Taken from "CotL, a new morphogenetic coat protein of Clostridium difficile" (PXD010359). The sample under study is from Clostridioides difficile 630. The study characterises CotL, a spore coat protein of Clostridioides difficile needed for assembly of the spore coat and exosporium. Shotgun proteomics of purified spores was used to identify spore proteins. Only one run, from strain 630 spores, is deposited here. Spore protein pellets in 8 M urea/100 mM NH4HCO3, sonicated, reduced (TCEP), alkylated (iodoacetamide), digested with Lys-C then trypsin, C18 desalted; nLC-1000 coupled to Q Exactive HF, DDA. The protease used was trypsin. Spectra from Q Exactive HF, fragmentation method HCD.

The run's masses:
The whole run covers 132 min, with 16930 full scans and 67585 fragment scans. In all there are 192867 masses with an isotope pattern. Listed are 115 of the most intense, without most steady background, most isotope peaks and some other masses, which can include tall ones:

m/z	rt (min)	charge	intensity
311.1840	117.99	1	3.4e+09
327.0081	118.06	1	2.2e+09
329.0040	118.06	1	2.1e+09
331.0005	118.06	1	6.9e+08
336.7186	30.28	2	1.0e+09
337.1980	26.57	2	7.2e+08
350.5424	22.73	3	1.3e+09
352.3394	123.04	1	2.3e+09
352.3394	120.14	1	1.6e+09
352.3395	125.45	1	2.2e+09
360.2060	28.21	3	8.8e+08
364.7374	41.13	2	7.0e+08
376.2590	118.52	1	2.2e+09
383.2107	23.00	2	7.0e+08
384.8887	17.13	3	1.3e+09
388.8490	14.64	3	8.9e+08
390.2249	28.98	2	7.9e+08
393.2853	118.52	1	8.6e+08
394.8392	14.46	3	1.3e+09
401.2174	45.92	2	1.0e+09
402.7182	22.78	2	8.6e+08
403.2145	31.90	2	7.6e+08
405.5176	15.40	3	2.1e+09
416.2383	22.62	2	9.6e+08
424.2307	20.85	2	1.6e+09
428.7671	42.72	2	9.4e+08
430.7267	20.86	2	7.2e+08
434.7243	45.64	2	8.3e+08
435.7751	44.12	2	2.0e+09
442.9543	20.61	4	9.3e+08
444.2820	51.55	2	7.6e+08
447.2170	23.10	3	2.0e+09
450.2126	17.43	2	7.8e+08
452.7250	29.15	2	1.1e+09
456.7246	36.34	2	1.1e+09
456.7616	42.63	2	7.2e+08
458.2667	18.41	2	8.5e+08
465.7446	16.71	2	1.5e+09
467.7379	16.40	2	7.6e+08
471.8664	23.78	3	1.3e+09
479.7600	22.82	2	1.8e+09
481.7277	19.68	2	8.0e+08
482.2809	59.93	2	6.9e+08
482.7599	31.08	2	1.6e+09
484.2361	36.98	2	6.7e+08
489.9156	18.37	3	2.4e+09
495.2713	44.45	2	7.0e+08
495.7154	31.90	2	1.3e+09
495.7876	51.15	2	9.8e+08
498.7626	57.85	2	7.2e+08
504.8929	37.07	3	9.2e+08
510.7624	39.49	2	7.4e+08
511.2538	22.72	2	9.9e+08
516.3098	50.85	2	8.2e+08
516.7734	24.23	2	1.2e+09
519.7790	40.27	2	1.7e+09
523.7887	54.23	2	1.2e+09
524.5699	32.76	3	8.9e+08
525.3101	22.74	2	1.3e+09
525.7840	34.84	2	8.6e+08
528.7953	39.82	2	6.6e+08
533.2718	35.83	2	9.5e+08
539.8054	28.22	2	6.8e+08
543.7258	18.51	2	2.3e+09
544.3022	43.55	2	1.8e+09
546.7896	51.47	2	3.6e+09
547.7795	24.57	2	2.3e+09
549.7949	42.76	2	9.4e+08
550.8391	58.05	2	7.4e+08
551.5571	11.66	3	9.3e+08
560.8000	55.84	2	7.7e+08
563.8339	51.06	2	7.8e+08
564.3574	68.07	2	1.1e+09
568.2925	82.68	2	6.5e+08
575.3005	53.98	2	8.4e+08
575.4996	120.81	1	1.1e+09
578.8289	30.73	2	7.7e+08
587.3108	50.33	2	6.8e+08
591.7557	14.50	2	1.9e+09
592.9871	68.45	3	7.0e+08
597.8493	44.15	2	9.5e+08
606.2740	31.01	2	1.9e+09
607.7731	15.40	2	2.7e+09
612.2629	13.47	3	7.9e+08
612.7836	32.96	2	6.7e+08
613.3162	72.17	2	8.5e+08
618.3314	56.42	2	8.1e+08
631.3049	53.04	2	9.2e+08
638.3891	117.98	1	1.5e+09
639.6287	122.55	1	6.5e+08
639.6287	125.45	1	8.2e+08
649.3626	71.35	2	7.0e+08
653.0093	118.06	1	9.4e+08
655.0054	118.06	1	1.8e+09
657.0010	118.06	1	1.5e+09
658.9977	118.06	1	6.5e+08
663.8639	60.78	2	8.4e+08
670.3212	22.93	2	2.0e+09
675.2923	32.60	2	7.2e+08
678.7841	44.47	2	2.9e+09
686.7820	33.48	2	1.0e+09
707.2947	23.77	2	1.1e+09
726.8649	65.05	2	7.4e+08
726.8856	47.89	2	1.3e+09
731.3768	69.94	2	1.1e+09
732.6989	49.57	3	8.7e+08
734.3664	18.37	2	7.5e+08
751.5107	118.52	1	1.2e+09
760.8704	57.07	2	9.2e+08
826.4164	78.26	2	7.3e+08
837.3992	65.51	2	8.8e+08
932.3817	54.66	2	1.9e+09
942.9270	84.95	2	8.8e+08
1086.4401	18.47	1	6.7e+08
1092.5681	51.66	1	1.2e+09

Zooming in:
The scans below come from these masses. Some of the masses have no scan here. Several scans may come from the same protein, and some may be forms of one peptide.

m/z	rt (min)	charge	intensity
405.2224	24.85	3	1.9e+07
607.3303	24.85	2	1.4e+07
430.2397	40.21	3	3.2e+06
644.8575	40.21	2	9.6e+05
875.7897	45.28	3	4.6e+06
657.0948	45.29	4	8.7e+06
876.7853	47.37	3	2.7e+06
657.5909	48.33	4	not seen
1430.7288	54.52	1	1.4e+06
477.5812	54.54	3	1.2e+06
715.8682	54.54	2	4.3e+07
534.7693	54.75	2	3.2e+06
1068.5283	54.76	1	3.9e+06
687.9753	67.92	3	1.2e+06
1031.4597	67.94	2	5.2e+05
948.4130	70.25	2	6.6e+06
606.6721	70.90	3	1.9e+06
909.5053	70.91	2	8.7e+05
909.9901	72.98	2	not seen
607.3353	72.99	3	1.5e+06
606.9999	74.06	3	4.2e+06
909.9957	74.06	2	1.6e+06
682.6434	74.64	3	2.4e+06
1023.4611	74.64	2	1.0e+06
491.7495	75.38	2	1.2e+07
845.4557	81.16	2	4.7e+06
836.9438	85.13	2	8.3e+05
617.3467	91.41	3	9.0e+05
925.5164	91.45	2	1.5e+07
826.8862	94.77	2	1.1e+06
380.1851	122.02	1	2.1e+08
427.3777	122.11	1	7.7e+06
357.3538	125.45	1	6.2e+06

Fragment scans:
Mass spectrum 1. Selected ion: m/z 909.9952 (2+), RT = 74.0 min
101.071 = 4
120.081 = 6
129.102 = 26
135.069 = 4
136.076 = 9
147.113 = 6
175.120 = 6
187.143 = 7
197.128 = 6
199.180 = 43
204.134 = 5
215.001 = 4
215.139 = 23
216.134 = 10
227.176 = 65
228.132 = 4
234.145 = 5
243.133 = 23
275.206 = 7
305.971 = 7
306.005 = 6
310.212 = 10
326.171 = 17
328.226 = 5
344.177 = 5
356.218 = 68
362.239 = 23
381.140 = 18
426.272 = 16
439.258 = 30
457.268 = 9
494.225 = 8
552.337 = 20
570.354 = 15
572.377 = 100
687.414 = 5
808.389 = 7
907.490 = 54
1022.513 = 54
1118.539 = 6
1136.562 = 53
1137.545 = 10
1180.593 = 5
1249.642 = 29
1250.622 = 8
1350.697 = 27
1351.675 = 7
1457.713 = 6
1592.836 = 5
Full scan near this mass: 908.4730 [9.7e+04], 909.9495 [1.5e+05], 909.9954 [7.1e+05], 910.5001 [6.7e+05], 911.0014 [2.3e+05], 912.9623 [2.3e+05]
Potential peptides:
  ILELTLNN[Deamidated]GYDPISKK: 99%
Source protein: Trans-4-hydroxy-L-proline dehydratase (pflD, A0A031WDE4)
Fragment ions: [(129.102, "y1-H2O"), (136.076, "immonium Y"), (147.113, "y1"), (187.143, "LT-CO internal"), (197.128, "LT-H2O internal"), (199.180, "a2"), (215.139, "LT internal"), (216.134, "SK internal"), (227.176, "b2"), (243.133, "LE internal"), (275.206, "y2"), (326.171, "DPI internal"), (328.226, "a3"), (356.218, "b3"), (362.239, "y3"), (426.272, "PISK internal"), (457.268, "LELT internal"), (552.337, "b5-H2O"), (570.354, "b5"), (572.377, "y5"), (687.414, "y6"), (907.490, "y8"), (1022.513, "y9"), (1118.539, "y10-H2O"), (1136.562, "y10"), (1249.642, "y11"), (1350.697, "y12"), (1592.836, "y14")]

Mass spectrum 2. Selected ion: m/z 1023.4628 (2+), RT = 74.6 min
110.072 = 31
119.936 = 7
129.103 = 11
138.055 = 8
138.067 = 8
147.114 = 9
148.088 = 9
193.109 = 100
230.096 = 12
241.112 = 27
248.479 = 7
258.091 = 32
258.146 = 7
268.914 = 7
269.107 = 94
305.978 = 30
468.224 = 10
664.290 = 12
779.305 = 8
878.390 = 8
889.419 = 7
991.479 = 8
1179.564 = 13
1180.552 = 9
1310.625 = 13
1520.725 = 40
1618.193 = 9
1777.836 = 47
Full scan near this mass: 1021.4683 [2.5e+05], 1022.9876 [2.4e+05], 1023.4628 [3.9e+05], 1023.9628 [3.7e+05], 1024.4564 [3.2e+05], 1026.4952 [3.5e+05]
Potential peptides:
  HMPC[Carbamidomethyl]PLMSTIVDDC[Carbamidomethyl]IEK: 90%
Source protein: Trans-4-hydroxy-L-proline dehydratase (pflD, A0A031WDE4)
Fragment ions: [(110.072, "immonium H"), (129.103, "y1-H2O"), (147.114, "y1"), (230.096, "PC[Carbamidomethyl]-CO internal"), (241.112, "a2"), (258.091, "PC[Carbamidomethyl] internal"), (258.146, "y2-H2O"), (269.107, "b2"), (664.290, "y5"), (878.390, "y7"), (889.419, "y15^2"), (991.479, "y8"), (1179.564, "y10"), (1520.725, "y13"), (1777.836, "y15")]

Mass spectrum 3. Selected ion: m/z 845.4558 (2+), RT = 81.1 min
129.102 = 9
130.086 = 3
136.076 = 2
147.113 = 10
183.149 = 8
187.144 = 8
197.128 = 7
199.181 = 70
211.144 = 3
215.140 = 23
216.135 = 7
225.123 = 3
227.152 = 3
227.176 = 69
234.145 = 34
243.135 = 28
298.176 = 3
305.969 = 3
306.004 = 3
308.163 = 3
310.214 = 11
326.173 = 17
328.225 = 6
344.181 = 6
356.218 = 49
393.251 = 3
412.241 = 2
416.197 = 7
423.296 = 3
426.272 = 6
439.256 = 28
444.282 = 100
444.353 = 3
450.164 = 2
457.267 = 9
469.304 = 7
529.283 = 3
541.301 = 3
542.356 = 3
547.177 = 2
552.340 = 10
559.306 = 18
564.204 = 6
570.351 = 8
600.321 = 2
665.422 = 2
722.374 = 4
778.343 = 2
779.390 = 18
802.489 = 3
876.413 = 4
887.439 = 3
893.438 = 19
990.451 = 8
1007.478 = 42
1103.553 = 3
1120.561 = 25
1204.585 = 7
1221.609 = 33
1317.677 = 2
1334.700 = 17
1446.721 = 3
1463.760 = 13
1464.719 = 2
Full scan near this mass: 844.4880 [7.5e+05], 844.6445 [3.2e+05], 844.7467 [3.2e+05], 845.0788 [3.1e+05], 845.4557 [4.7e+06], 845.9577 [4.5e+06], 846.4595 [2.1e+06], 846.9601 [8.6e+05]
Compared with scan 1, the neutral mass is about 129.08 Da lighter. The peaks in common include scan 1's b2, b3, b5 and y1. Moved by the same mass: scan 1's y9 to 893.438 (y8 here), y10 to 1007.478 (y9 here), y11 to 1120.561 (y10 here), y12 to 1221.609 (y11 here), y14 to 1463.760 (y13 here).
Potential peptides:
  ILELTLNNGYDPISK: 99%
Source protein: Trans-4-hydroxy-L-proline dehydratase (pflD, A0A031WDE4)
Fragment ions: [(129.102, "y1-H2O"), (130.086, "y1-NH3"), (136.076, "immonium Y"), (147.113, "y1"), (183.149, "PI-CO internal"), (187.144, "LT-CO internal"), (197.128, "LT-H2O internal"), (199.181, "a2"), (211.144, "PI internal"), (215.140, "LT internal"), (216.135, "y2-H2O"), (225.123, "LE-H2O internal"), (227.176, "b2"), (234.145, "y2"), (243.135, "LE internal"), (298.176, "PIS internal"), (326.173, "DPI internal"), (328.225, "a3"), (344.181, "ELT internal"), (356.218, "b3"), (426.272, "y4-H2O"), (444.282, "y4"), (450.164, "NGYD internal"), (457.267, "LELT internal"), (469.304, "b4"), (541.301, "y5-H2O"), (542.356, "a5"), (552.340, "b5-H2O"), (559.306, "y5"), (570.351, "b5"), (665.422, "b6-H2O"), (722.374, "y6"), (779.390, "y7"), (876.413, "y8-NH3"), (893.438, "y8"), (990.451, "y9-NH3"), (1007.478, "y9"), (1103.553, "y10-NH3"), (1120.561, "y10"), (1204.585, "y11-NH3"), (1221.609, "y11"), (1317.677, "y12-NH3"), (1334.700, "y12"), (1446.721, "y13-NH3"), (1463.760, "y13")]

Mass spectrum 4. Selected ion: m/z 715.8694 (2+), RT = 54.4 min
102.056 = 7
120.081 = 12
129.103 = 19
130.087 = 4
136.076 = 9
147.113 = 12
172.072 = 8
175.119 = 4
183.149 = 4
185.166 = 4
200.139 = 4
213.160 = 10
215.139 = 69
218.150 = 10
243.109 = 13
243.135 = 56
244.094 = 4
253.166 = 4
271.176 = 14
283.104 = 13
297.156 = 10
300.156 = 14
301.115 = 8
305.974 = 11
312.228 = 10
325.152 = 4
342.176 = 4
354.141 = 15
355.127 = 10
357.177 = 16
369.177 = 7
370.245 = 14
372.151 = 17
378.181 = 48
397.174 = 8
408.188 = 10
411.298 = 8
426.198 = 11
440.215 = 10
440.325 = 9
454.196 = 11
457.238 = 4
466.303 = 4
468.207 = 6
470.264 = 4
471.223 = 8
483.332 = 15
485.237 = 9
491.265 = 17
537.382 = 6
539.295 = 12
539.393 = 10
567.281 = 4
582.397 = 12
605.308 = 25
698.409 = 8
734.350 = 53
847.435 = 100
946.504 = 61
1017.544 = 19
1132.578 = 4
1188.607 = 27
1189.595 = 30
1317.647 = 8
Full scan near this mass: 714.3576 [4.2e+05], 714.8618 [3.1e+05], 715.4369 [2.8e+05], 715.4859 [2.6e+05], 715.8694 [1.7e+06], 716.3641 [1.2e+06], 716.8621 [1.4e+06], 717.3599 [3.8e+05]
Potential peptides:
  IEGNAVIENIC[Carbamidomethyl]AK: 99%
Source protein: Trans-4-hydroxy-L-proline dehydratase (pflD, A0A031WDE4)
Fragment ions: [(102.056, "immonium E"), (129.103, "y1-H2O"), (130.087, "y1-NH3"), (147.113, "y1"), (172.072, "GN internal"), (185.166, "VI-CO internal"), (200.139, "y2-H2O"), (213.160, "VI internal"), (215.139, "a2"), (218.150, "y2"), (243.109, "GNA internal"), (243.135, "b2"), (244.094, "EN internal"), (283.104, "EGN-H2O internal"), (300.156, "b3"), (301.115, "EGN internal"), (342.176, "GNAV internal"), (357.177, "IEN internal"), (372.151, "EGNA internal"), (378.181, "y3"), (397.174, "b4-NH3"), (457.238, "a5"), (468.207, "b5-NH3"), (470.264, "IENI internal"), (485.237, "b5"), (491.265, "y4"), (567.281, "b6-NH3"), (605.308, "y5"), (734.350, "y6"), (847.435, "y7"), (946.504, "y8"), (1017.544, "y9"), (1188.607, "y11"), (1317.647, "y12")]

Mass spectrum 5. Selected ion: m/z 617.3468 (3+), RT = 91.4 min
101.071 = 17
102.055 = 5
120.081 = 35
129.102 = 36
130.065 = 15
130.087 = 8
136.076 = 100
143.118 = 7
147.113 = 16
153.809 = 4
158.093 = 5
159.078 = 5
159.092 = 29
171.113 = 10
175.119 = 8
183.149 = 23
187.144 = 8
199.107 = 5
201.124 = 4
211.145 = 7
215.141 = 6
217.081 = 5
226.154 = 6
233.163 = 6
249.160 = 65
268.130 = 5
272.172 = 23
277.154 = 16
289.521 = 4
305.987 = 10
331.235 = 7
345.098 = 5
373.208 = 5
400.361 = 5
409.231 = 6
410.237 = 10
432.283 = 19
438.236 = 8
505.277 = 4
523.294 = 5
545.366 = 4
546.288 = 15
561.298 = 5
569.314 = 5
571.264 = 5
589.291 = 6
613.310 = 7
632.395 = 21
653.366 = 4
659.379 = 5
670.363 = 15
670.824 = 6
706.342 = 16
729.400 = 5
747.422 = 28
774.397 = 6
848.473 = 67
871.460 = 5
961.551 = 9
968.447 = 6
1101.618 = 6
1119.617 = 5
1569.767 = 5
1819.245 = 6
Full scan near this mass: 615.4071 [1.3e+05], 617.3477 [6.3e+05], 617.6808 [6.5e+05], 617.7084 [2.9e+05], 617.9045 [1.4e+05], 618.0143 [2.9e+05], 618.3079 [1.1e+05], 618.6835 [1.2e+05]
Potential peptides:
  YIQGVGIGTITDSLTAIK: 99%
Source protein: Trans-4-hydroxy-L-proline dehydratase (pflD, A0A031WDE4)
Fragment ions: [(101.071, "immonium Q"), (129.102, "y1-H2O"), (130.087, "y1-NH3"), (136.076, "immonium Y"), (143.118, "GI-CO internal"), (147.113, "y1"), (159.078, "GT internal"), (171.113, "GI internal"), (201.124, "SL internal"), (217.081, "TD internal"), (249.160, "a2"), (277.154, "b2"), (331.235, "y3"), (373.208, "GTIT internal"), (432.283, "y4"), (523.294, "y10-NH3^2"), (545.366, "y5"), (561.298, "b5"), (632.395, "y6"), (729.400, "y7-H2O"), (747.422, "y7"), (848.473, "y8"), (871.460, "b9-H2O"), (961.551, "y9"), (1101.618, "y11-H2O"), (1119.617, "y11")]

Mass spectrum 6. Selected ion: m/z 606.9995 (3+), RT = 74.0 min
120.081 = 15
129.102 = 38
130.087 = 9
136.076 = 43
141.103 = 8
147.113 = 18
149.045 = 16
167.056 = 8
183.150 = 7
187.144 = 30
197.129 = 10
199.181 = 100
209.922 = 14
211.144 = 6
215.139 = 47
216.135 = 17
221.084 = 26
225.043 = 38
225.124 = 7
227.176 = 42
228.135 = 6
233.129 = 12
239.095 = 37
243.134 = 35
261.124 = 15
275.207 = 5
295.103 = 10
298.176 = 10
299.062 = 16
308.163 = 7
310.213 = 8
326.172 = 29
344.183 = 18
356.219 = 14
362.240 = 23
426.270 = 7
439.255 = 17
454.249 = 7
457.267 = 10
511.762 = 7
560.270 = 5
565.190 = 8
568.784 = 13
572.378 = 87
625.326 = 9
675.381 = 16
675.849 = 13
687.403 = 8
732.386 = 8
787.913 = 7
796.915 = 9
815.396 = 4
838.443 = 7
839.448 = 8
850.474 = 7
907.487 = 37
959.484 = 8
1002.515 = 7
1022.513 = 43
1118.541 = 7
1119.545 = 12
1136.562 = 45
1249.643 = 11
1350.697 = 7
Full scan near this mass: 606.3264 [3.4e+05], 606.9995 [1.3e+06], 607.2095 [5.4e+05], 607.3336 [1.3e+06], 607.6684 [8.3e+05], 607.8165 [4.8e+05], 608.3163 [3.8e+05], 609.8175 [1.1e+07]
Same neutral mass as scan 1, in a different charge state and at about the same time. Recurring here: scan 1's y3, y5, y6, y8, y9, y10, y11 and y12.
Potential peptides:
  ILELTLNN[Deamidated]GYDPISKK: 99%
Source protein: Trans-4-hydroxy-L-proline dehydratase (pflD, A0A031WDE4)
Fragment ions: [(129.102, "y1-H2O"), (130.087, "y1-NH3"), (136.076, "immonium Y"), (147.113, "y1"), (183.150, "PI-CO internal"), (187.144, "LT-CO internal"), (197.129, "LT-H2O internal"), (199.181, "a2"), (211.144, "PI internal"), (215.139, "LT internal"), (216.135, "SK internal"), (225.124, "LE-H2O internal"), (227.176, "b2"), (228.135, "LN internal"), (243.134, "LE internal"), (275.207, "y2"), (298.176, "PIS internal"), (326.172, "DPI internal"), (344.183, "ELT internal"), (356.219, "b3"), (362.240, "y3"), (426.270, "PISK internal"), (454.249, "y8^2"), (457.267, "LELT internal"), (511.762, "y9^2"), (560.270, "y10-NH3^2"), (568.784, "y10^2"), (572.378, "y5"), (625.326, "y11^2"), (675.849, "y12^2"), (687.403, "y6"), (732.386, "y13^2"), (787.913, "y14-H2O^2"), (796.915, "y14^2"), (850.474, "y7"), (907.487, "y8"), (1022.513, "y9"), (1118.541, "y10-H2O"), (1119.545, "y10-NH3"), (1136.562, "y10"), (1249.643, "y11"), (1350.697, "y12")]

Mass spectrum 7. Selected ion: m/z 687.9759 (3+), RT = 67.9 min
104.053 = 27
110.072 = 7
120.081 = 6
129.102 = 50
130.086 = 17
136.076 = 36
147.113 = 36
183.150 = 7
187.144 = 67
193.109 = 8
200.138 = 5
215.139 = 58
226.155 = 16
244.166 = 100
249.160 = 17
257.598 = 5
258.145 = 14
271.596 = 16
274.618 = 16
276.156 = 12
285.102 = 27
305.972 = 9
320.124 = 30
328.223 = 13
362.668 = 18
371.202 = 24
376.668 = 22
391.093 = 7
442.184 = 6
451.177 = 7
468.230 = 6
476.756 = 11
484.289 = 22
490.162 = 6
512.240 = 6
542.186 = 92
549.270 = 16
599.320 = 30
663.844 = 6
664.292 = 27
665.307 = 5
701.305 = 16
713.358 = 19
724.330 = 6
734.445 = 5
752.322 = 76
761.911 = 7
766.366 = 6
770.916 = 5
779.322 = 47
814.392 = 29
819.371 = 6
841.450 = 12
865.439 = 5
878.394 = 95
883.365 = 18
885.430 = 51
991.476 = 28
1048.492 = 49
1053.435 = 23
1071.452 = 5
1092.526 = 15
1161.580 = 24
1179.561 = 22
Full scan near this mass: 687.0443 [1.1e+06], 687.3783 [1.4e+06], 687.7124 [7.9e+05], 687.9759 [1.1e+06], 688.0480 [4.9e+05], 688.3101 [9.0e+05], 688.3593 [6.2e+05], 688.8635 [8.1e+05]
Compared with scan 2, this peptide measures about 15.99 Da heavier. The peaks in common include scan 2's y1, y5, y7, y8 and y10. Shifted by that mass: that scan's b2 to 285.102.
Potential peptides:
  HM[Oxidation]PC[Carbamidomethyl]PLMSTIVDDC[Carbamidomethyl]IEK: 99%
Source protein: Trans-4-hydroxy-L-proline dehydratase (pflD, A0A031WDE4)
Fragment ions: [(104.053, "immonium M"), (110.072, "immonium H"), (129.102, "y1-H2O"), (130.086, "y1-NH3"), (147.113, "y1"), (187.144, "TI-CO internal"), (215.139, "TI internal"), (258.145, "y2-H2O"), (271.596, "b4^2"), (276.156, "y2"), (285.102, "b2"), (320.124, "b5^2"), (376.668, "b6^2"), (391.093, "DDC[Carbamidomethyl] internal"), (442.184, "b7^2"), (468.230, "PC[Carbamidomethyl]PL internal"), (490.162, "VDDC[Carbamidomethyl] internal"), (542.186, "b4"), (549.270, "y4"), (664.292, "y5"), (724.330, "a6"), (752.322, "b6"), (779.322, "y6"), (819.371, "b7-CH4SO"), (878.394, "y7"), (883.365, "b7"), (991.476, "y8"), (1053.435, "b9-H2O"), (1071.452, "b9"), (1092.526, "y9"), (1179.561, "y10")]
Another precursor seems to contribute: RVDLDNKQENILTYIPK/3 at m/z 687.04, with y2 244.166, b3 371.202, b4 484.289, b5 599.320, b6 713.358, y6 734.445, b7 841.450

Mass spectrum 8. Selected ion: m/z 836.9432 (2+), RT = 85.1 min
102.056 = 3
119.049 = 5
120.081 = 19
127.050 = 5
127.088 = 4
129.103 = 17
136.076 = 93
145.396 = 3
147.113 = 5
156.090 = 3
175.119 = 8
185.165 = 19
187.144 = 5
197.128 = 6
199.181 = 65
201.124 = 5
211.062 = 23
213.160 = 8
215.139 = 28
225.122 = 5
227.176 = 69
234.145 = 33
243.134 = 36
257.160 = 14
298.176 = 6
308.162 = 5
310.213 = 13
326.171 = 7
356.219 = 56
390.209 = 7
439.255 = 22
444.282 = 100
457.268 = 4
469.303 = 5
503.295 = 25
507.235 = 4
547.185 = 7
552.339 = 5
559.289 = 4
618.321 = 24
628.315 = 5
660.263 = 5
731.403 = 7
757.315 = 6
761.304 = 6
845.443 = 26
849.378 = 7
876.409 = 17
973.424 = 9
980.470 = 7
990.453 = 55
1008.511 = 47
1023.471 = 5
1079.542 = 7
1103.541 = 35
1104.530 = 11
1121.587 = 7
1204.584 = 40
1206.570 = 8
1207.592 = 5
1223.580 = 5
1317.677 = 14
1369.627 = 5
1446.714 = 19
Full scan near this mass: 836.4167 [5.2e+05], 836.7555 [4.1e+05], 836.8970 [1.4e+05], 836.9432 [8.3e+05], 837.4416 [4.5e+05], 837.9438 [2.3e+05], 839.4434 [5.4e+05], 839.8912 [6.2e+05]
Relative to scan 3, this peptide measures about 17.03 Da lighter. Shared peaks include scan 3's b2, b3, b4, y1, y2 and y4. Shifted by that mass: scan 3's y8 to 876.409, y9 to 990.453, y10 to 1103.541, y11 to 1204.584, y12 to 1317.677.
Potential peptides:
  ILELTLNN[Ammonia-loss]GYDPISK: 65%
Source protein: Trans-4-hydroxy-L-proline dehydratase (pflD, A0A031WDE4), if the peptide is right
Fragment ions: [(102.056, "immonium E"), (129.103, "y1-H2O"), (136.076, "immonium Y"), (147.113, "y1"), (187.144, "LT-CO internal"), (197.128, "LT-H2O internal"), (199.181, "a2"), (201.124, "IS internal"), (215.139, "LT internal"), (225.122, "LE-H2O internal"), (227.176, "b2"), (234.145, "y2"), (243.134, "LE internal"), (298.176, "PIS internal"), (326.171, "DPI internal"), (356.219, "b3"), (444.282, "y4"), (457.268, "LELT internal"), (469.303, "b4"), (552.339, "b5-H2O"), (876.409, "y8"), (973.424, "y9-NH3"), (990.453, "y9"), (1103.541, "y10"), (1204.584, "y11"), (1317.677, "y12"), (1446.714, "y13")]

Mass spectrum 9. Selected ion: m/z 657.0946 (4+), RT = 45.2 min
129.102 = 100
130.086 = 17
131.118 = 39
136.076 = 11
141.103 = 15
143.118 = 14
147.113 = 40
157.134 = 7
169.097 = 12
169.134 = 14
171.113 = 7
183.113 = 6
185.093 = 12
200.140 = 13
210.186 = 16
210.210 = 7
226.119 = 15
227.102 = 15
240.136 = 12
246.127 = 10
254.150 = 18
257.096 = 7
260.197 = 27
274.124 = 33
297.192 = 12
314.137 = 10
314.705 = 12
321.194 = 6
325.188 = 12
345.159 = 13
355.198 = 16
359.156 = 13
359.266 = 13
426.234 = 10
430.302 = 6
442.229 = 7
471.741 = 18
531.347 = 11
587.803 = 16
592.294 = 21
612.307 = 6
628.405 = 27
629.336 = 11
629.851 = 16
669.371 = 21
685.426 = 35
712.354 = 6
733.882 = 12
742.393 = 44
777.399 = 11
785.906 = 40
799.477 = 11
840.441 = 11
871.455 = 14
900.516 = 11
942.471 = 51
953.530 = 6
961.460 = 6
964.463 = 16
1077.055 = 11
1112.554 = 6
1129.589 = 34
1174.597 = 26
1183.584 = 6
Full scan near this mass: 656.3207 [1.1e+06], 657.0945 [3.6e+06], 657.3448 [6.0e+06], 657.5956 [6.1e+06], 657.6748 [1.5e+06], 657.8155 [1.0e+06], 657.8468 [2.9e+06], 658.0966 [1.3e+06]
Potential peptides:
  LC[Carbamidomethyl]AKPVSEGISPEKGGDTNGPTAVIK: 99%
Source protein: Trans-4-hydroxy-L-proline dehydratase (pflD, A0A031WDE4)
Fragment ions: [(129.102, "y1-H2O"), (130.086, "y1-NH3"), (143.118, "GI-CO internal"), (147.113, "y1"), (171.113, "GI internal"), (185.093, "SP internal"), (200.140, "AK internal"), (227.102, "PE internal"), (246.127, "a2"), (260.197, "y2"), (274.124, "b2"), (297.192, "AKP internal"), (314.137, "SPE internal"), (314.705, "y6^2"), (345.159, "b3"), (355.198, "PEK internal"), (359.266, "y3"), (430.302, "y4"), (442.229, "SPEK internal"), (471.741, "b9^2"), (531.347, "y5"), (628.405, "y6"), (629.336, "y13^2"), (669.371, "b6"), (685.426, "y7"), (733.882, "y15-NH3^2"), (742.393, "y15^2"), (777.399, "b15^2"), (785.906, "y16^2"), (799.477, "y8"), (900.516, "y9"), (942.471, "b9"), (1077.055, "y22^2"), (1112.554, "y12-NH3"), (1129.589, "y12"), (1174.597, "b24-H2O^2"), (1183.584, "b24^2")]

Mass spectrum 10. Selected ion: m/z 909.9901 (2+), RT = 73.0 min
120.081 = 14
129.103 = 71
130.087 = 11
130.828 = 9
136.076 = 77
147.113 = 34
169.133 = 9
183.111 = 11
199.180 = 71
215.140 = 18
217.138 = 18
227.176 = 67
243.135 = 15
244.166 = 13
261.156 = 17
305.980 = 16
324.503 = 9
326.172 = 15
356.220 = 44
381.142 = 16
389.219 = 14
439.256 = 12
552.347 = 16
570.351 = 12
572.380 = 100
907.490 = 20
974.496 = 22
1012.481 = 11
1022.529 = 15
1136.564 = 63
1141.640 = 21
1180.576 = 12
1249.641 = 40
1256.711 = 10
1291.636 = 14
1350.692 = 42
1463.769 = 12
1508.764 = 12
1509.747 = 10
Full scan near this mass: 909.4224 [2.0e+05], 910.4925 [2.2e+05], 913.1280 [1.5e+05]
The same precursor as scan 1. The peaks in common include that scan's b5, y1, y5, y8, y9, y10, y11 and y12.
Potential peptides:
  ILELTLNN[Deamidated]GYDPISKK: 90%
Source protein: Trans-4-hydroxy-L-proline dehydratase (pflD, A0A031WDE4)
Fragment ions: [(129.103, "y1-H2O"), (130.087, "y1-NH3"), (136.076, "immonium Y"), (147.113, "y1"), (199.180, "a2"), (215.140, "LT internal"), (227.176, "b2"), (243.135, "LE internal"), (326.172, "DPI internal"), (356.220, "b3"), (552.347, "b5-H2O"), (570.351, "b5"), (572.380, "y5"), (907.490, "y8"), (1022.529, "y9"), (1136.564, "y10"), (1249.641, "y11"), (1350.692, "y12"), (1463.769, "y13")]

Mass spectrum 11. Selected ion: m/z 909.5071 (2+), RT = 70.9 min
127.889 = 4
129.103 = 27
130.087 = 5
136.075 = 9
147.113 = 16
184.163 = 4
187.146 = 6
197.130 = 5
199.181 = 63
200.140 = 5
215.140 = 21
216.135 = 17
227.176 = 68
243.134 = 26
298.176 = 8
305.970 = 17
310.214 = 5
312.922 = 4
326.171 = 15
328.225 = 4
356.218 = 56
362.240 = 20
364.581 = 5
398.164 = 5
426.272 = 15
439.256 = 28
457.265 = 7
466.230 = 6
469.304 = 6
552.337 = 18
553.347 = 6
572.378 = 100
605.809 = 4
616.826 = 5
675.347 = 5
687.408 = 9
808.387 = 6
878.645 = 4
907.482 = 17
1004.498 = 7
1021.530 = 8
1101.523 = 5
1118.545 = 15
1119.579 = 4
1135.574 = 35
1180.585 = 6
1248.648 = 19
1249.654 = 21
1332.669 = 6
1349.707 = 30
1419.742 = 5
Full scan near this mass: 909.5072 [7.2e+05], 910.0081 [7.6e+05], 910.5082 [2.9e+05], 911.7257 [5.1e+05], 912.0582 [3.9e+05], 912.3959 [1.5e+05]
Relative to scan 10, the neutral mass is about 0.97 Da lighter. Shared peaks include that scan's b2, b3, y1, y5 and y8. Shifted by that mass: that scan's y10 to 1135.574, y11 to 1248.648, y12 to 1349.707.
Potential peptides:
  ILELTLNNGYDPISKK: 99%
Source protein: Trans-4-hydroxy-L-proline dehydratase (pflD, A0A031WDE4)
Fragment ions: [(129.103, "y1-H2O"), (130.087, "y1-NH3"), (136.075, "immonium Y"), (147.113, "y1"), (187.146, "LT-CO internal"), (197.130, "LT-H2O internal"), (199.181, "a2"), (215.140, "LT internal"), (216.135, "SK internal"), (227.176, "b2"), (243.134, "LE internal"), (298.176, "PIS internal"), (326.171, "DPI internal"), (328.225, "a3"), (356.218, "b3"), (362.240, "y3"), (426.272, "PISK internal"), (457.265, "LELT internal"), (469.304, "b4"), (552.337, "b5-H2O"), (572.378, "y5"), (675.347, "y12^2"), (687.408, "y6"), (907.482, "y8"), (1004.498, "y9-NH3"), (1021.530, "y9"), (1118.545, "y10-NH3"), (1135.574, "y10"), (1248.648, "y11"), (1249.654, "y11+i"), (1332.669, "y12-NH3"), (1349.707, "y12")]

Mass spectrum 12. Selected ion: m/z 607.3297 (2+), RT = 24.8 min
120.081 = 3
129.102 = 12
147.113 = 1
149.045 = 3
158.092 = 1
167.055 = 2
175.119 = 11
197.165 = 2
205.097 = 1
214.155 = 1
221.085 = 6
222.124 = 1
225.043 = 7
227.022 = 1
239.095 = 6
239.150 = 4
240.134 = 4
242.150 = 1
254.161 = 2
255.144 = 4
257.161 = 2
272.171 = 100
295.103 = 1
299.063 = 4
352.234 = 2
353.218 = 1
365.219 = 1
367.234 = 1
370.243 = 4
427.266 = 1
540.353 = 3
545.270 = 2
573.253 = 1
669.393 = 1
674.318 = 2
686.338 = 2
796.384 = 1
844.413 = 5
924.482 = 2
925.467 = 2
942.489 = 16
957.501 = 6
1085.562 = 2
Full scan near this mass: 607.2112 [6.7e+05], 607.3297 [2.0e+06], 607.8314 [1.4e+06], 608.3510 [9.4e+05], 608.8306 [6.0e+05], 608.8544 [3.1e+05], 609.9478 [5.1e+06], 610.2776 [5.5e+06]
Potential peptides:
  KQIGIETGDPR: 99%
Source protein: Trans-4-hydroxy-L-proline dehydratase (pflD, A0A031WDE4)
Fragment ions: [(158.092, "y1-NH3"), (175.119, "y1"), (214.155, "QI-CO internal"), (239.150, "b2-H2O"), (240.134, "b2-NH3"), (242.150, "QI internal"), (254.161, "y2-H2O"), (255.144, "y2-NH3"), (257.161, "b2"), (272.171, "y2"), (352.234, "b3-H2O"), (353.218, "b3-NH3"), (370.243, "b3"), (427.266, "b4"), (540.353, "b5"), (545.270, "y5"), (669.393, "b6"), (844.413, "y8"), (924.482, "b9-H2O"), (925.467, "b9-NH3"), (942.489, "b9"), (957.501, "y9"), (1085.562, "y10")]

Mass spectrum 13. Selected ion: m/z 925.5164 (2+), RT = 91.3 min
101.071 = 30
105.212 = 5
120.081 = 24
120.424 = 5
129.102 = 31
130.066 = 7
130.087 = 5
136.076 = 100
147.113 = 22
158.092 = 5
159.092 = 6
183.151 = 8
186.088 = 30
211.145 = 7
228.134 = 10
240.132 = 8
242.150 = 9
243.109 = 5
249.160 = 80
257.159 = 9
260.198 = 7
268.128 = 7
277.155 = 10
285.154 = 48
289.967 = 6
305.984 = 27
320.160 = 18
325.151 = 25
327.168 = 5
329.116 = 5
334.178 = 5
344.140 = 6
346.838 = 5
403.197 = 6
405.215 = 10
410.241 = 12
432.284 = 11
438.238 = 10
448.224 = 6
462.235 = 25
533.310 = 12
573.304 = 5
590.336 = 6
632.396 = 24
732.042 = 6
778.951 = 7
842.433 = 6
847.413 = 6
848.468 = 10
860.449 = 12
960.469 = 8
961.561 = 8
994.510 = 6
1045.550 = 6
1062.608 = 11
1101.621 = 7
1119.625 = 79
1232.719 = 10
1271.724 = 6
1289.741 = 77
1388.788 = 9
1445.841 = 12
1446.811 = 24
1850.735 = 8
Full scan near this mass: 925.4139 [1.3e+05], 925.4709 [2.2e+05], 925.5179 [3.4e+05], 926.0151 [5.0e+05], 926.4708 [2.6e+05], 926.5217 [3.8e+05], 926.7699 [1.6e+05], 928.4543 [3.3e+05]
The same neutral mass as scan 5, at another charge and at about the same time. The peaks in common include scan 5's b2, y1, y4, y6, y8, y9 and y11.
Potential peptides:
  YIQGVGIGTITDSLTAIK: 99%
Source protein: Trans-4-hydroxy-L-proline dehydratase (pflD, A0A031WDE4)
Fragment ions: [(101.071, "immonium Q"), (129.102, "y1-H2O"), (130.087, "y1-NH3"), (136.076, "immonium Y"), (147.113, "y1"), (158.092, "QG-CO internal"), (186.088, "QG internal"), (228.134, "GIG internal"), (242.150, "IQ internal"), (249.160, "a2"), (260.198, "y2"), (277.155, "b2"), (285.154, "QGV internal"), (405.215, "b3"), (432.284, "y4"), (462.235, "b4"), (632.396, "y6"), (848.468, "y8"), (961.561, "y9"), (1062.608, "y10"), (1101.621, "y11-H2O"), (1119.625, "y11"), (1232.719, "y12"), (1271.724, "y13-H2O"), (1289.741, "y13"), (1388.788, "y14"), (1445.841, "y15")]

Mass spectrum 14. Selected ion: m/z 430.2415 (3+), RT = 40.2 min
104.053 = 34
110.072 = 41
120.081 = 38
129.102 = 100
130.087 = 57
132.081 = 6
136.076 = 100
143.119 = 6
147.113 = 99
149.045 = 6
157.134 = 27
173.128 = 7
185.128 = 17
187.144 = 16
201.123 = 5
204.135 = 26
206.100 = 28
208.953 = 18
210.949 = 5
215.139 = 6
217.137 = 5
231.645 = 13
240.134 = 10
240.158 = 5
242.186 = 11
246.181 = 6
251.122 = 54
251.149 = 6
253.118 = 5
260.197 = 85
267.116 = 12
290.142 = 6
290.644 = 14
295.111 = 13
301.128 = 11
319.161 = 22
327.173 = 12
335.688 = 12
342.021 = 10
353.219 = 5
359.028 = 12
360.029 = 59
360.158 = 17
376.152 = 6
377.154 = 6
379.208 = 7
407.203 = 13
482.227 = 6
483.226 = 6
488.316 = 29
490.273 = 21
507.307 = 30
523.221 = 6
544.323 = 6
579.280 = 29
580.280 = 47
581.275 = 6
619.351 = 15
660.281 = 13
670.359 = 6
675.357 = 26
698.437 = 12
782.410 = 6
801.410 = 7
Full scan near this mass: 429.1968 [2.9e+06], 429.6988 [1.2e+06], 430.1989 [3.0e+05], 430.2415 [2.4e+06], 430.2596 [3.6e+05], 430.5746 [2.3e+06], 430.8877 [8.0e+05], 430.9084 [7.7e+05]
Potential peptides:
  KQLHYMIDIK: 99%
Source protein: Trans-4-hydroxy-L-proline dehydratase (pflD, A0A031WDE4)
Fragment ions: [(104.053, "immonium M"), (110.072, "immonium H"), (120.081, "b2-H2O^2"), (129.102, "y1-H2O"), (130.087, "y1-NH3"), (136.076, "immonium Y"), (147.113, "y1"), (240.134, "b2-NH3"), (242.186, "y2-H2O"), (251.149, "LH internal"), (260.197, "y2"), (267.116, "YM-CO internal"), (295.111, "YM internal"), (301.128, "HY internal"), (327.173, "b5-NH3^2"), (335.688, "b5^2"), (353.219, "b3-NH3"), (360.158, "MID internal"), (379.208, "QLH internal"), (488.316, "y4"), (490.273, "b4-NH3"), (507.307, "b4"), (523.221, "YMID internal"), (619.351, "y5"), (782.410, "y6"), (801.410, "b6")]

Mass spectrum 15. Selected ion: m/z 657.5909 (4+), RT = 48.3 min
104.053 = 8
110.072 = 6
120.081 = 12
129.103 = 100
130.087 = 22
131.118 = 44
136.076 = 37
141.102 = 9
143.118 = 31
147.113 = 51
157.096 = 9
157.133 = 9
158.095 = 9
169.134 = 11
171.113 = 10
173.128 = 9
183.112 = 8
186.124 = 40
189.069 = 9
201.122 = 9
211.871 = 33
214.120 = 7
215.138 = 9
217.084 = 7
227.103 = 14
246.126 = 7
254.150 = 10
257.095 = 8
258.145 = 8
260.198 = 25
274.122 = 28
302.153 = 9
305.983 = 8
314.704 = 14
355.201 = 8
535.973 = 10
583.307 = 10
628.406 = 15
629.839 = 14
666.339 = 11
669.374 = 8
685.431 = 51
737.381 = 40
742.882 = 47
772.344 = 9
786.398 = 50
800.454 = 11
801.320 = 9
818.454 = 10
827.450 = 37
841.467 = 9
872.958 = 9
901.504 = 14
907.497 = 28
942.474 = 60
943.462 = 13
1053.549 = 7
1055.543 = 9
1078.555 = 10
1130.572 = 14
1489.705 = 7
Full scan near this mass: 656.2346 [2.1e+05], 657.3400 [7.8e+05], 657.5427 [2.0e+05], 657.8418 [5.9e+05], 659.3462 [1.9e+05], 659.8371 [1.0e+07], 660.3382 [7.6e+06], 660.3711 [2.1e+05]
Potential peptides:
  LC[Carbamidomethyl]AKPVSEGISPEKGGDTN[Deamidated]GPTAVIK with an M+1 precursor: 90%
Source protein: Trans-4-hydroxy-L-proline dehydratase (pflD, A0A031WDE4)
Fragment ions: [(129.103, "y1-H2O"), (130.087, "y1-NH3"), (147.113, "y1"), (246.126, "a2"), (258.145, "GIS internal"), (260.198, "y2"), (274.122, "b2"), (314.704, "y6^2"), (355.201, "PEK internal"), (583.307, "PVSEGI internal"), (628.406, "y6"), (629.839, "y13^2"), (669.374, "b6"), (685.431, "y7"), (742.882, "y15^2"), (786.398, "y16^2"), (800.454, "y8"), (901.504, "y9"), (942.474, "b9"), (1055.543, "b10"), (1130.572, "y12")]

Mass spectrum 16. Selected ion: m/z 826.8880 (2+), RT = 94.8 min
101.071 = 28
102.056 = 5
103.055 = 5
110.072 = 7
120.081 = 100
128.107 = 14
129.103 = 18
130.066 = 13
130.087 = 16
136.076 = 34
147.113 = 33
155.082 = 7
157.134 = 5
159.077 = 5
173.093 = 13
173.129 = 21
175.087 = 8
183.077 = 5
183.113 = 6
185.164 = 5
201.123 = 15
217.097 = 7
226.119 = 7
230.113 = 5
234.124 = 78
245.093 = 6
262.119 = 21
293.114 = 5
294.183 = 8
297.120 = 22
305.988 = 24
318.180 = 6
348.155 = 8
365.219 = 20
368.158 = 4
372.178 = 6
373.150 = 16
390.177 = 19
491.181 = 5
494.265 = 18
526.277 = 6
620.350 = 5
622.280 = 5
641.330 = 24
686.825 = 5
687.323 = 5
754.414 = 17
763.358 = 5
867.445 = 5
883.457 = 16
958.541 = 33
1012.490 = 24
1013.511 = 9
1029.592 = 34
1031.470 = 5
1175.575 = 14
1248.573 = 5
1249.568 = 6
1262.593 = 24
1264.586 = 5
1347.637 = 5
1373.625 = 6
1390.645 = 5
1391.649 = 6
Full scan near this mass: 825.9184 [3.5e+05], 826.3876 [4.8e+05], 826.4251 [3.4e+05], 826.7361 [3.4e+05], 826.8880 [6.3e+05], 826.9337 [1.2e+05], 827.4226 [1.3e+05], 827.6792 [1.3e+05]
Potential peptides:
  NFQSYEELFEAFK with an M+1 precursor: 99%
Source protein: Trans-4-hydroxy-L-proline dehydratase (pflD, A0A031WDE4)
Fragment ions: [(101.071, "immonium Q"), (102.056, "immonium E"), (120.081, "immonium F"), (129.103, "y1-H2O"), (130.087, "y1-NH3"), (136.076, "immonium Y"), (147.113, "y1"), (234.124, "a2"), (245.093, "b2-NH3"), (262.119, "b2"), (293.114, "YE internal"), (294.183, "y2"), (348.155, "FEA internal"), (365.219, "y3"), (372.178, "EEL internal"), (373.150, "b3-NH3"), (390.177, "b3"), (494.265, "y4"), (641.330, "y5"), (686.825, "y11-H2O^2"), (687.323, "y11-NH3^2"), (754.414, "y6"), (883.457, "y7"), (1012.490, "y8"), (1175.575, "y9"), (1262.593, "y10"), (1373.625, "y11-NH3"), (1390.645, "y11"), (1391.649, "y11+i")]

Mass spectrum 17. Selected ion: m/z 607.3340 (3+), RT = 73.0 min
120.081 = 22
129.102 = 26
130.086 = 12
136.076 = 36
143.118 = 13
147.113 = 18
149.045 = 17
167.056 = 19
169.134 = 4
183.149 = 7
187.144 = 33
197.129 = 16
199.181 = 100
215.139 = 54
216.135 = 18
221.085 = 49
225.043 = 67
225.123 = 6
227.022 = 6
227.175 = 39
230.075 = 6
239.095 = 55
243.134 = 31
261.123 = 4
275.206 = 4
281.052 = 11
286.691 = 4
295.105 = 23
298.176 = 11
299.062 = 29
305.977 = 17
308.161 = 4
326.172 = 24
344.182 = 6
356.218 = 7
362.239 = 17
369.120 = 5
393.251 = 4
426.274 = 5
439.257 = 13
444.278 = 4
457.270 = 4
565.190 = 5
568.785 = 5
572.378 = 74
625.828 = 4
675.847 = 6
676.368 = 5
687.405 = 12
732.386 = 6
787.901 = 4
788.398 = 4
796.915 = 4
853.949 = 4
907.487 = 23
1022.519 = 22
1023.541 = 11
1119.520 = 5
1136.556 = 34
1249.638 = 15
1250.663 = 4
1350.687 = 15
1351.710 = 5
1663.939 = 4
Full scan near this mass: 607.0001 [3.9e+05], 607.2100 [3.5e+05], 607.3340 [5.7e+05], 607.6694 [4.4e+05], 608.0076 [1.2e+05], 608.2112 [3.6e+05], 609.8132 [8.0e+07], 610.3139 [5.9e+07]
Potential peptides:
  ILELTLNN[Deamidated]GYDPISKK with an M+1 precursor: 90%
Source protein: Trans-4-hydroxy-L-proline dehydratase (pflD, A0A031WDE4)
Fragment ions: [(129.102, "y1-H2O"), (130.086, "y1-NH3"), (136.076, "immonium Y"), (147.113, "y1"), (187.144, "LT-CO internal"), (197.129, "LT-H2O internal"), (199.181, "a2"), (215.139, "LT internal"), (216.135, "SK internal"), (225.123, "LE-H2O internal"), (227.175, "b2"), (230.075, "NN[Deamidated] internal"), (243.134, "LE internal"), (275.206, "y2"), (286.691, "y5^2"), (298.176, "PIS internal"), (326.172, "DPI internal"), (344.182, "ELT internal"), (356.218, "b3"), (362.239, "y3"), (568.785, "y10^2"), (572.378, "y5"), (675.847, "y12^2"), (687.405, "y6"), (732.386, "y13^2"), (787.901, "y14-H2O^2"), (788.398, "y14-NH3^2"), (796.915, "y14^2"), (907.487, "y8"), (1022.519, "y9"), (1119.520, "y10-NH3"), (1136.556, "y10"), (1249.638, "y11"), (1350.687, "y12")]

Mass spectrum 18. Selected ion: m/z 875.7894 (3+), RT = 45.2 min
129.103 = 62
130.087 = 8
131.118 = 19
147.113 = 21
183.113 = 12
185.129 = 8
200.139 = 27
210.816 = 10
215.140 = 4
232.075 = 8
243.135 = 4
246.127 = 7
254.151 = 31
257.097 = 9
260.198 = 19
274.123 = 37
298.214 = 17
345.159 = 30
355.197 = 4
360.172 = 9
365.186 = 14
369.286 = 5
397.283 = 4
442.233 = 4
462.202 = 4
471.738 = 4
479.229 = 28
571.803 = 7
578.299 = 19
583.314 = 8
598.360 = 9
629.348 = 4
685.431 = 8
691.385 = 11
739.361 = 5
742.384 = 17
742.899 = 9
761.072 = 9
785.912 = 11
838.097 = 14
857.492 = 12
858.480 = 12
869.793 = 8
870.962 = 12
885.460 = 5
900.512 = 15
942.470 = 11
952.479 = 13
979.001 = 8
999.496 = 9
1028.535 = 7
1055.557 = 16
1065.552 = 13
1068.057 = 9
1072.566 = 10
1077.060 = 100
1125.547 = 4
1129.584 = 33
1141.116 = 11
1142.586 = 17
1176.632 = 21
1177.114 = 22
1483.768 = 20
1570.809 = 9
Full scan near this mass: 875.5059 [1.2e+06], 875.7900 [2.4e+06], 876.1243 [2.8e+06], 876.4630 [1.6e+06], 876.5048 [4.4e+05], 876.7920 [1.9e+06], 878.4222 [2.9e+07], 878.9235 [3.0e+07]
The same neutral mass as scan 9, at another charge and at about the same time. Shared peaks include that scan's y2, y7, y9, y12, y13^2, y15^2, y16^2 and y22^2.
Potential peptides:
  LC[Carbamidomethyl]AKPVSEGISPEKGGDTNGPTAVIK: 99%
Source protein: Trans-4-hydroxy-L-proline dehydratase (pflD, A0A031WDE4)
Fragment ions: [(129.103, "y1-H2O"), (130.087, "y1-NH3"), (147.113, "y1"), (200.139, "AK internal"), (232.075, "C[Carbamidomethyl]A internal"), (246.127, "a2"), (260.198, "y2"), (274.123, "b2"), (345.159, "b3"), (355.197, "PEK internal"), (360.172, "C[Carbamidomethyl]AK internal"), (442.233, "SPEK internal"), (471.738, "b9^2"), (571.803, "b11^2"), (583.314, "PVSEGI internal"), (629.348, "y13^2"), (685.431, "y7"), (742.384, "y15^2"), (761.072, "y23^3"), (785.912, "y16^2"), (838.097, "y25^3"), (869.793, "precursor-H2O^3"), (870.962, "y18^2"), (885.460, "b8"), (900.512, "y9"), (942.470, "b9"), (979.001, "y20^2"), (999.496, "b20^2"), (1028.535, "y21^2"), (1055.557, "b10"), (1068.057, "y22-H2O^2"), (1072.566, "y11"), (1077.060, "y22^2"), (1125.547, "b11-NH3"), (1129.584, "y12"), (1141.116, "y23^2"), (1142.586, "b11"), (1176.632, "y24^2"), (1483.768, "y15"), (1570.809, "y16")]

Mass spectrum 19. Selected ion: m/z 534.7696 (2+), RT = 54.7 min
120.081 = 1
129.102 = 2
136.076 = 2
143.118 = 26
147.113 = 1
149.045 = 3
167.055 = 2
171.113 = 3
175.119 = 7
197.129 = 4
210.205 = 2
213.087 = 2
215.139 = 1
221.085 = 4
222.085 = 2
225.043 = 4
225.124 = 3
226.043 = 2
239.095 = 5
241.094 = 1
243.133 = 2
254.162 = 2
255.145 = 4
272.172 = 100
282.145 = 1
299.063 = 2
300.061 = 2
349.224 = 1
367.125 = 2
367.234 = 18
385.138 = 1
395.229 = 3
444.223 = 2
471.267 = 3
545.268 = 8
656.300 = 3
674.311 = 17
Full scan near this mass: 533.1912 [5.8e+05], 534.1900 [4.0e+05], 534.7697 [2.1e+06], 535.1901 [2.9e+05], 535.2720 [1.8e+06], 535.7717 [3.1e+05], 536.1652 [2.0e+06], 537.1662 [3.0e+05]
Against scan 12, this peptide measures about 145.12 Da lighter. Shared peaks include that scan's y1, y2 and y5. Shifted by that mass: scan 12's b3 to 225.124 (b2 here), b4 to 282.145 (b3 here), b5 to 395.229 (b4 here).
Potential peptides:
  [Gln->pyro-Glu]-QIGIETGDPR: 99%
Source protein: Trans-4-hydroxy-L-proline dehydratase (pflD, A0A031WDE4)
Fragment ions: [(143.118, "IG-CO internal"), (171.113, "IG internal"), (175.119, "y1"), (197.129, "a2"), (213.087, "DP internal"), (215.139, "IE-CO internal"), (225.124, "b2"), (243.133, "IE internal"), (254.162, "y2-H2O"), (255.145, "y2-NH3"), (272.172, "y2"), (282.145, "b3"), (367.234, "a4"), (395.229, "b4"), (444.223, "y4"), (545.268, "y5"), (656.300, "y6-H2O"), (674.311, "y6")]

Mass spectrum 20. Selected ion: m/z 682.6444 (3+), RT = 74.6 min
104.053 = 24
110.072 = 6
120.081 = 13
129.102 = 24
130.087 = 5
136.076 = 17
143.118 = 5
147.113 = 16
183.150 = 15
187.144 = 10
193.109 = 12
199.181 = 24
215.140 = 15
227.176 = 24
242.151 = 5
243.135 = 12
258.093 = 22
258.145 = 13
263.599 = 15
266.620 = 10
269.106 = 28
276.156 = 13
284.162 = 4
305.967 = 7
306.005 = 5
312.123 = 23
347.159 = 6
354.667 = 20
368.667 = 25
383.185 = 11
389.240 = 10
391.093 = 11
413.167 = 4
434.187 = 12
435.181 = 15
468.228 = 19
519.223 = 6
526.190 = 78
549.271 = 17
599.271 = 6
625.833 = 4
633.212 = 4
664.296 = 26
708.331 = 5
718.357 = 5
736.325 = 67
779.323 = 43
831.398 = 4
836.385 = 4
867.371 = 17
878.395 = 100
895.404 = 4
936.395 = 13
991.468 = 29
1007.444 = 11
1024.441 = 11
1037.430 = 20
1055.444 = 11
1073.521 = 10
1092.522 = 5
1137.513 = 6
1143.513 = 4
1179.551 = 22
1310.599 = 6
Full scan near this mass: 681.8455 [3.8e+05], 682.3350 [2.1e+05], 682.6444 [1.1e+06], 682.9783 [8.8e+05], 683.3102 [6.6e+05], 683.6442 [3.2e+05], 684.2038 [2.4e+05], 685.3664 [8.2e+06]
The same neutral mass as scan 2, at another charge and at about the same time. Shared peaks include that scan's b2, y1, y5, y7, y8 and y10.
Potential peptides:
  HMPC[Carbamidomethyl]PLMSTIVDDC[Carbamidomethyl]IEK: 99%
Source protein: Trans-4-hydroxy-L-proline dehydratase (pflD, A0A031WDE4)
Fragment ions: [(104.053, "immonium M"), (110.072, "immonium H"), (129.102, "y1-H2O"), (130.087, "y1-NH3"), (147.113, "y1"), (187.144, "TI-CO internal"), (215.140, "TI internal"), (243.135, "IE internal"), (258.093, "PC[Carbamidomethyl] internal"), (258.145, "y2-H2O"), (263.599, "b4^2"), (269.106, "b2"), (276.156, "y2"), (312.123, "b5^2"), (368.667, "b6^2"), (389.240, "y3"), (391.093, "DDC[Carbamidomethyl] internal"), (434.187, "b7^2"), (468.228, "PC[Carbamidomethyl]PL internal"), (519.223, "b9-H2O^2"), (526.190, "b4"), (549.271, "y4"), (599.271, "PC[Carbamidomethyl]PLM internal"), (664.296, "y5"), (708.331, "a6"), (736.325, "b6"), (779.323, "y6"), (867.371, "b7"), (878.395, "y7"), (936.395, "b8-H2O"), (991.468, "y8"), (1037.430, "b9-H2O"), (1055.444, "b9"), (1092.522, "y9"), (1179.551, "y10"), (1310.599, "y11")]

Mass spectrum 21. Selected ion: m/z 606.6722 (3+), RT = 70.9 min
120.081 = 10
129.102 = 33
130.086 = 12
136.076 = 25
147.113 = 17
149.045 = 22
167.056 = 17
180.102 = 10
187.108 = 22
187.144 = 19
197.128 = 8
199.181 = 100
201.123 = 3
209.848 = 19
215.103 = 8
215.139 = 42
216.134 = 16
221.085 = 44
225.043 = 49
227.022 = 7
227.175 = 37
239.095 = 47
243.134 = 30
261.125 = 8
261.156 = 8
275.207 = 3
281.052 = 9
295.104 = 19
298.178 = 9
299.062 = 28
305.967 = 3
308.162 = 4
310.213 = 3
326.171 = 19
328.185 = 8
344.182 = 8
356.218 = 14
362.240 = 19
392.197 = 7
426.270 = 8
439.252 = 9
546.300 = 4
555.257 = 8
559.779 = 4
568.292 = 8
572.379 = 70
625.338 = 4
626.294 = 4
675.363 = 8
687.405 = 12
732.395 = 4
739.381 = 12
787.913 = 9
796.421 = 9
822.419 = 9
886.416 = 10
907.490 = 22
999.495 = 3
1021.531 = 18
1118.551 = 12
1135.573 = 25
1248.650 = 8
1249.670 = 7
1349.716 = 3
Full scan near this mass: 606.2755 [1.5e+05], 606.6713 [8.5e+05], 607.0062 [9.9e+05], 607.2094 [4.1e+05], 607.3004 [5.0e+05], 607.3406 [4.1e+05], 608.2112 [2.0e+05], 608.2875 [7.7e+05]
The same neutral mass as scan 11, at another charge and at about the same time. Shared peaks include that scan's y5, y6, y8, y9, y10, y11, y12 and y12^2.
Potential peptides:
  ILELTLNNGYDPISKK: 99%
Source protein: Trans-4-hydroxy-L-proline dehydratase (pflD, A0A031WDE4)
Fragment ions: [(129.102, "y1-H2O"), (130.086, "y1-NH3"), (136.076, "immonium Y"), (147.113, "y1"), (187.144, "LT-CO internal"), (197.128, "LT-H2O internal"), (199.181, "a2"), (201.123, "IS internal"), (215.139, "LT internal"), (216.134, "SK internal"), (227.175, "b2"), (243.134, "LE internal"), (275.207, "y2"), (298.178, "PIS internal"), (326.171, "DPI internal"), (344.182, "ELT internal"), (356.218, "b3"), (362.240, "y3"), (426.270, "PISK internal"), (559.779, "y10-NH3^2"), (568.292, "y10^2"), (572.379, "y5"), (675.363, "y12^2"), (687.405, "y6"), (787.913, "y14-NH3^2"), (796.421, "y14^2"), (907.490, "y8"), (1021.531, "y9"), (1118.551, "y10-NH3"), (1135.573, "y10"), (1248.650, "y11"), (1349.716, "y12")]

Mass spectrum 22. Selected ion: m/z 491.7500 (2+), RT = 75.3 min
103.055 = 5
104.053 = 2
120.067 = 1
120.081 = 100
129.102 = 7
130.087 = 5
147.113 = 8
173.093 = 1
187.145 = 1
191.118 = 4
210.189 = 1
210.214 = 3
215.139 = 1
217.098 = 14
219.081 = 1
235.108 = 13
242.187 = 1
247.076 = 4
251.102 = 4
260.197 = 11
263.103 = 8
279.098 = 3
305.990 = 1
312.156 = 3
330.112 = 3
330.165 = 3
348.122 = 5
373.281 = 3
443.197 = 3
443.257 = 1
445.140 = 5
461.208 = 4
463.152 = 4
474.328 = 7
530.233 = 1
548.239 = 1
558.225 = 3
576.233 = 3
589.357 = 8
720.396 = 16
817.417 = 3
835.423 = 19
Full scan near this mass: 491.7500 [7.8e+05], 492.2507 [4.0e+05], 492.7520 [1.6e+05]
Potential peptides:
  FDMDTLLK: 99%
Source protein: Trans-4-hydroxy-L-proline dehydratase (pflD, A0A031WDE4)
Fragment ions: [(104.053, "immonium M"), (120.081, "immonium F"), (129.102, "y1-H2O"), (130.087, "y1-NH3"), (147.113, "y1"), (187.145, "TL-CO internal"), (215.139, "TL internal"), (219.081, "DM-CO internal"), (235.108, "a2"), (242.187, "y2-H2O"), (247.076, "DM internal"), (260.197, "y2"), (263.103, "b2"), (312.156, "DTL-H2O internal"), (330.112, "MDT-H2O internal"), (330.165, "DTL internal"), (348.122, "MDT internal"), (373.281, "y3"), (461.208, "MDTL internal"), (463.152, "DMDT internal"), (474.328, "y4"), (589.357, "y5"), (720.396, "y6"), (817.417, "y7-H2O"), (835.423, "y7")]

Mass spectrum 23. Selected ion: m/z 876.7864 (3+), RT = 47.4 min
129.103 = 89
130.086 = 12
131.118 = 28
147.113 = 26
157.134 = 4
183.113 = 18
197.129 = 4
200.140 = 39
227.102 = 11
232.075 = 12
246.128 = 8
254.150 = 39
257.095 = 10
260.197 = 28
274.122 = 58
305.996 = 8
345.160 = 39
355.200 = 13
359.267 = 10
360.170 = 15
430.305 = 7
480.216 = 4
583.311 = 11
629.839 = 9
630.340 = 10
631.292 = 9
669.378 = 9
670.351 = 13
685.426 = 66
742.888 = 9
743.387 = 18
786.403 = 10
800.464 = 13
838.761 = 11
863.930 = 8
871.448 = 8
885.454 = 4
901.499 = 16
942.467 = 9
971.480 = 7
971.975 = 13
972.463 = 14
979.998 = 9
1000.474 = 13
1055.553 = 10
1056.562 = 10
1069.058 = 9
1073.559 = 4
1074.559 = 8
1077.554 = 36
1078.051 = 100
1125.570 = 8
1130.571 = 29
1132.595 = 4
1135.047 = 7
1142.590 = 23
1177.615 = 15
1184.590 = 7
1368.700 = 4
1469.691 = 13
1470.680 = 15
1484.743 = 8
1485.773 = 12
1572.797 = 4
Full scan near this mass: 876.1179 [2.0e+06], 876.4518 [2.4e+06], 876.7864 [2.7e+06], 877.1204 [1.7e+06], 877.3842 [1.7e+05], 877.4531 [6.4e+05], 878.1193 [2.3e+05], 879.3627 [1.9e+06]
Potential peptides:
  LC[Carbamidomethyl]AKPVSEGISPEKGGDTN[Deamidated]GPTAVIK with an M+2 precursor: 90%
Source protein: Trans-4-hydroxy-L-proline dehydratase (pflD, A0A031WDE4)
Fragment ions: [(129.103, "y1-H2O"), (130.086, "y1-NH3"), (147.113, "y1"), (197.129, "PV internal"), (200.140, "AK internal"), (227.102, "PE internal"), (232.075, "C[Carbamidomethyl]A internal"), (246.128, "a2"), (260.197, "y2"), (274.122, "b2"), (345.160, "b3"), (355.200, "PEK internal"), (359.267, "y3"), (360.170, "C[Carbamidomethyl]AK internal"), (430.305, "y4"), (583.311, "PVSEGI internal"), (629.839, "y13^2"), (630.340, "y13^2+i"), (669.378, "b6"), (685.426, "y7"), (742.888, "y15^2"), (743.387, "y15^2+i"), (786.403, "y16^2"), (800.464, "y8"), (871.448, "y18^2"), (885.454, "b8"), (901.499, "y9"), (942.467, "b9"), (971.480, "b19^2"), (971.975, "b19^2+i"), (1055.553, "b10"), (1056.562, "b10+i"), (1069.058, "y22-NH3^2"), (1073.559, "y11"), (1074.559, "y11+i"), (1077.554, "y22^2"), (1078.051, "y22^2+i"), (1125.570, "b11-NH3"), (1130.571, "y12"), (1132.595, "y23-H2O^2"), (1142.590, "b11"), (1368.700, "b13"), (1484.743, "y15")]

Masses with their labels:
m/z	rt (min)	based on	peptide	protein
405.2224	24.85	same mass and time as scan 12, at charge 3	KQIGIETGDPR	pflD
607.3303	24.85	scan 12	KQIGIETGDPR	pflD
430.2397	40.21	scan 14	KQLHYMIDIK	pflD
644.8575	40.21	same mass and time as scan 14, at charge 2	KQLHYMIDIK	pflD
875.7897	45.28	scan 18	LC[Carbamidomethyl]AKPVSEGISPEKGGDTNGPTAVIK	pflD
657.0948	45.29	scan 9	LC[Carbamidomethyl]AKPVSEGISPEKGGDTNGPTAVIK	pflD
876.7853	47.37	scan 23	LC[Carbamidomethyl]AKPVSEGISPEKGGDTN[Deamidated]GPTAVIK with an M+2 precursor	pflD
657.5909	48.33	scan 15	LC[Carbamidomethyl]AKPVSEGISPEKGGDTN[Deamidated]GPTAVIK with an M+1 precursor	pflD
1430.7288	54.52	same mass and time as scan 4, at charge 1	IEGNAVIENIC[Carbamidomethyl]AK	pflD
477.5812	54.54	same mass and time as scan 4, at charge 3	IEGNAVIENIC[Carbamidomethyl]AK	pflD
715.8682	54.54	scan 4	IEGNAVIENIC[Carbamidomethyl]AK	pflD
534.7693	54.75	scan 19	[Gln->pyro-Glu]-QIGIETGDPR	pflD
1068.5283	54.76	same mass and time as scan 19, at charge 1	[Gln->pyro-Glu]-QIGIETGDPR	pflD
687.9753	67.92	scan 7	HM[Oxidation]PC[Carbamidomethyl]PLMSTIVDDC[Carbamidomethyl]IEK	pflD
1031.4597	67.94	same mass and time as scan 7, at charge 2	HM[Oxidation]PC[Carbamidomethyl]PLMSTIVDDC[Carbamidomethyl]IEK	pflD
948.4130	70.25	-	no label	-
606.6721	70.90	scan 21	ILELTLNNGYDPISKK	pflD
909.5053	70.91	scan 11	ILELTLNNGYDPISKK	pflD
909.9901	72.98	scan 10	ILELTLNN[Deamidated]GYDPISKK	pflD
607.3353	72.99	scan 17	ILELTLNN[Deamidated]GYDPISKK with an M+1 precursor	pflD
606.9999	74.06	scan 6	ILELTLNN[Deamidated]GYDPISKK	pflD
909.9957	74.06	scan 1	ILELTLNN[Deamidated]GYDPISKK	pflD
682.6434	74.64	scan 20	HMPC[Carbamidomethyl]PLMSTIVDDC[Carbamidomethyl]IEK	pflD
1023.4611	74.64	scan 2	HMPC[Carbamidomethyl]PLMSTIVDDC[Carbamidomethyl]IEK	pflD
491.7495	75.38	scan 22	FDMDTLLK	pflD
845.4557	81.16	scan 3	ILELTLNNGYDPISK	pflD
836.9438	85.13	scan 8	ILELTLNN[Ammonia-loss]GYDPISK (uncertain)	pflD, if the peptide is right
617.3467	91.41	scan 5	YIQGVGIGTITDSLTAIK	pflD
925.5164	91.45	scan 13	YIQGVGIGTITDSLTAIK	pflD
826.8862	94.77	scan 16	NFQSYEELFEAFK with an M+1 precursor	pflD
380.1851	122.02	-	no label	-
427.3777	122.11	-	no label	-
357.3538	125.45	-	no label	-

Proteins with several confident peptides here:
- Scans 1, 2, 3, 4, 5, 6, 7, 9, 10, 11, 12, 13, 14, 15, 16, 17, 18, 19, 20, 21, 22 and 23: 11 peptides of Trans-4-hydroxy-L-proline dehydratase (pflD, A0A031WDE4). These scans cover residues 456-534, 549-566, 575-582 and 663-688 of its 789 residues. Scan 8 may belong here too.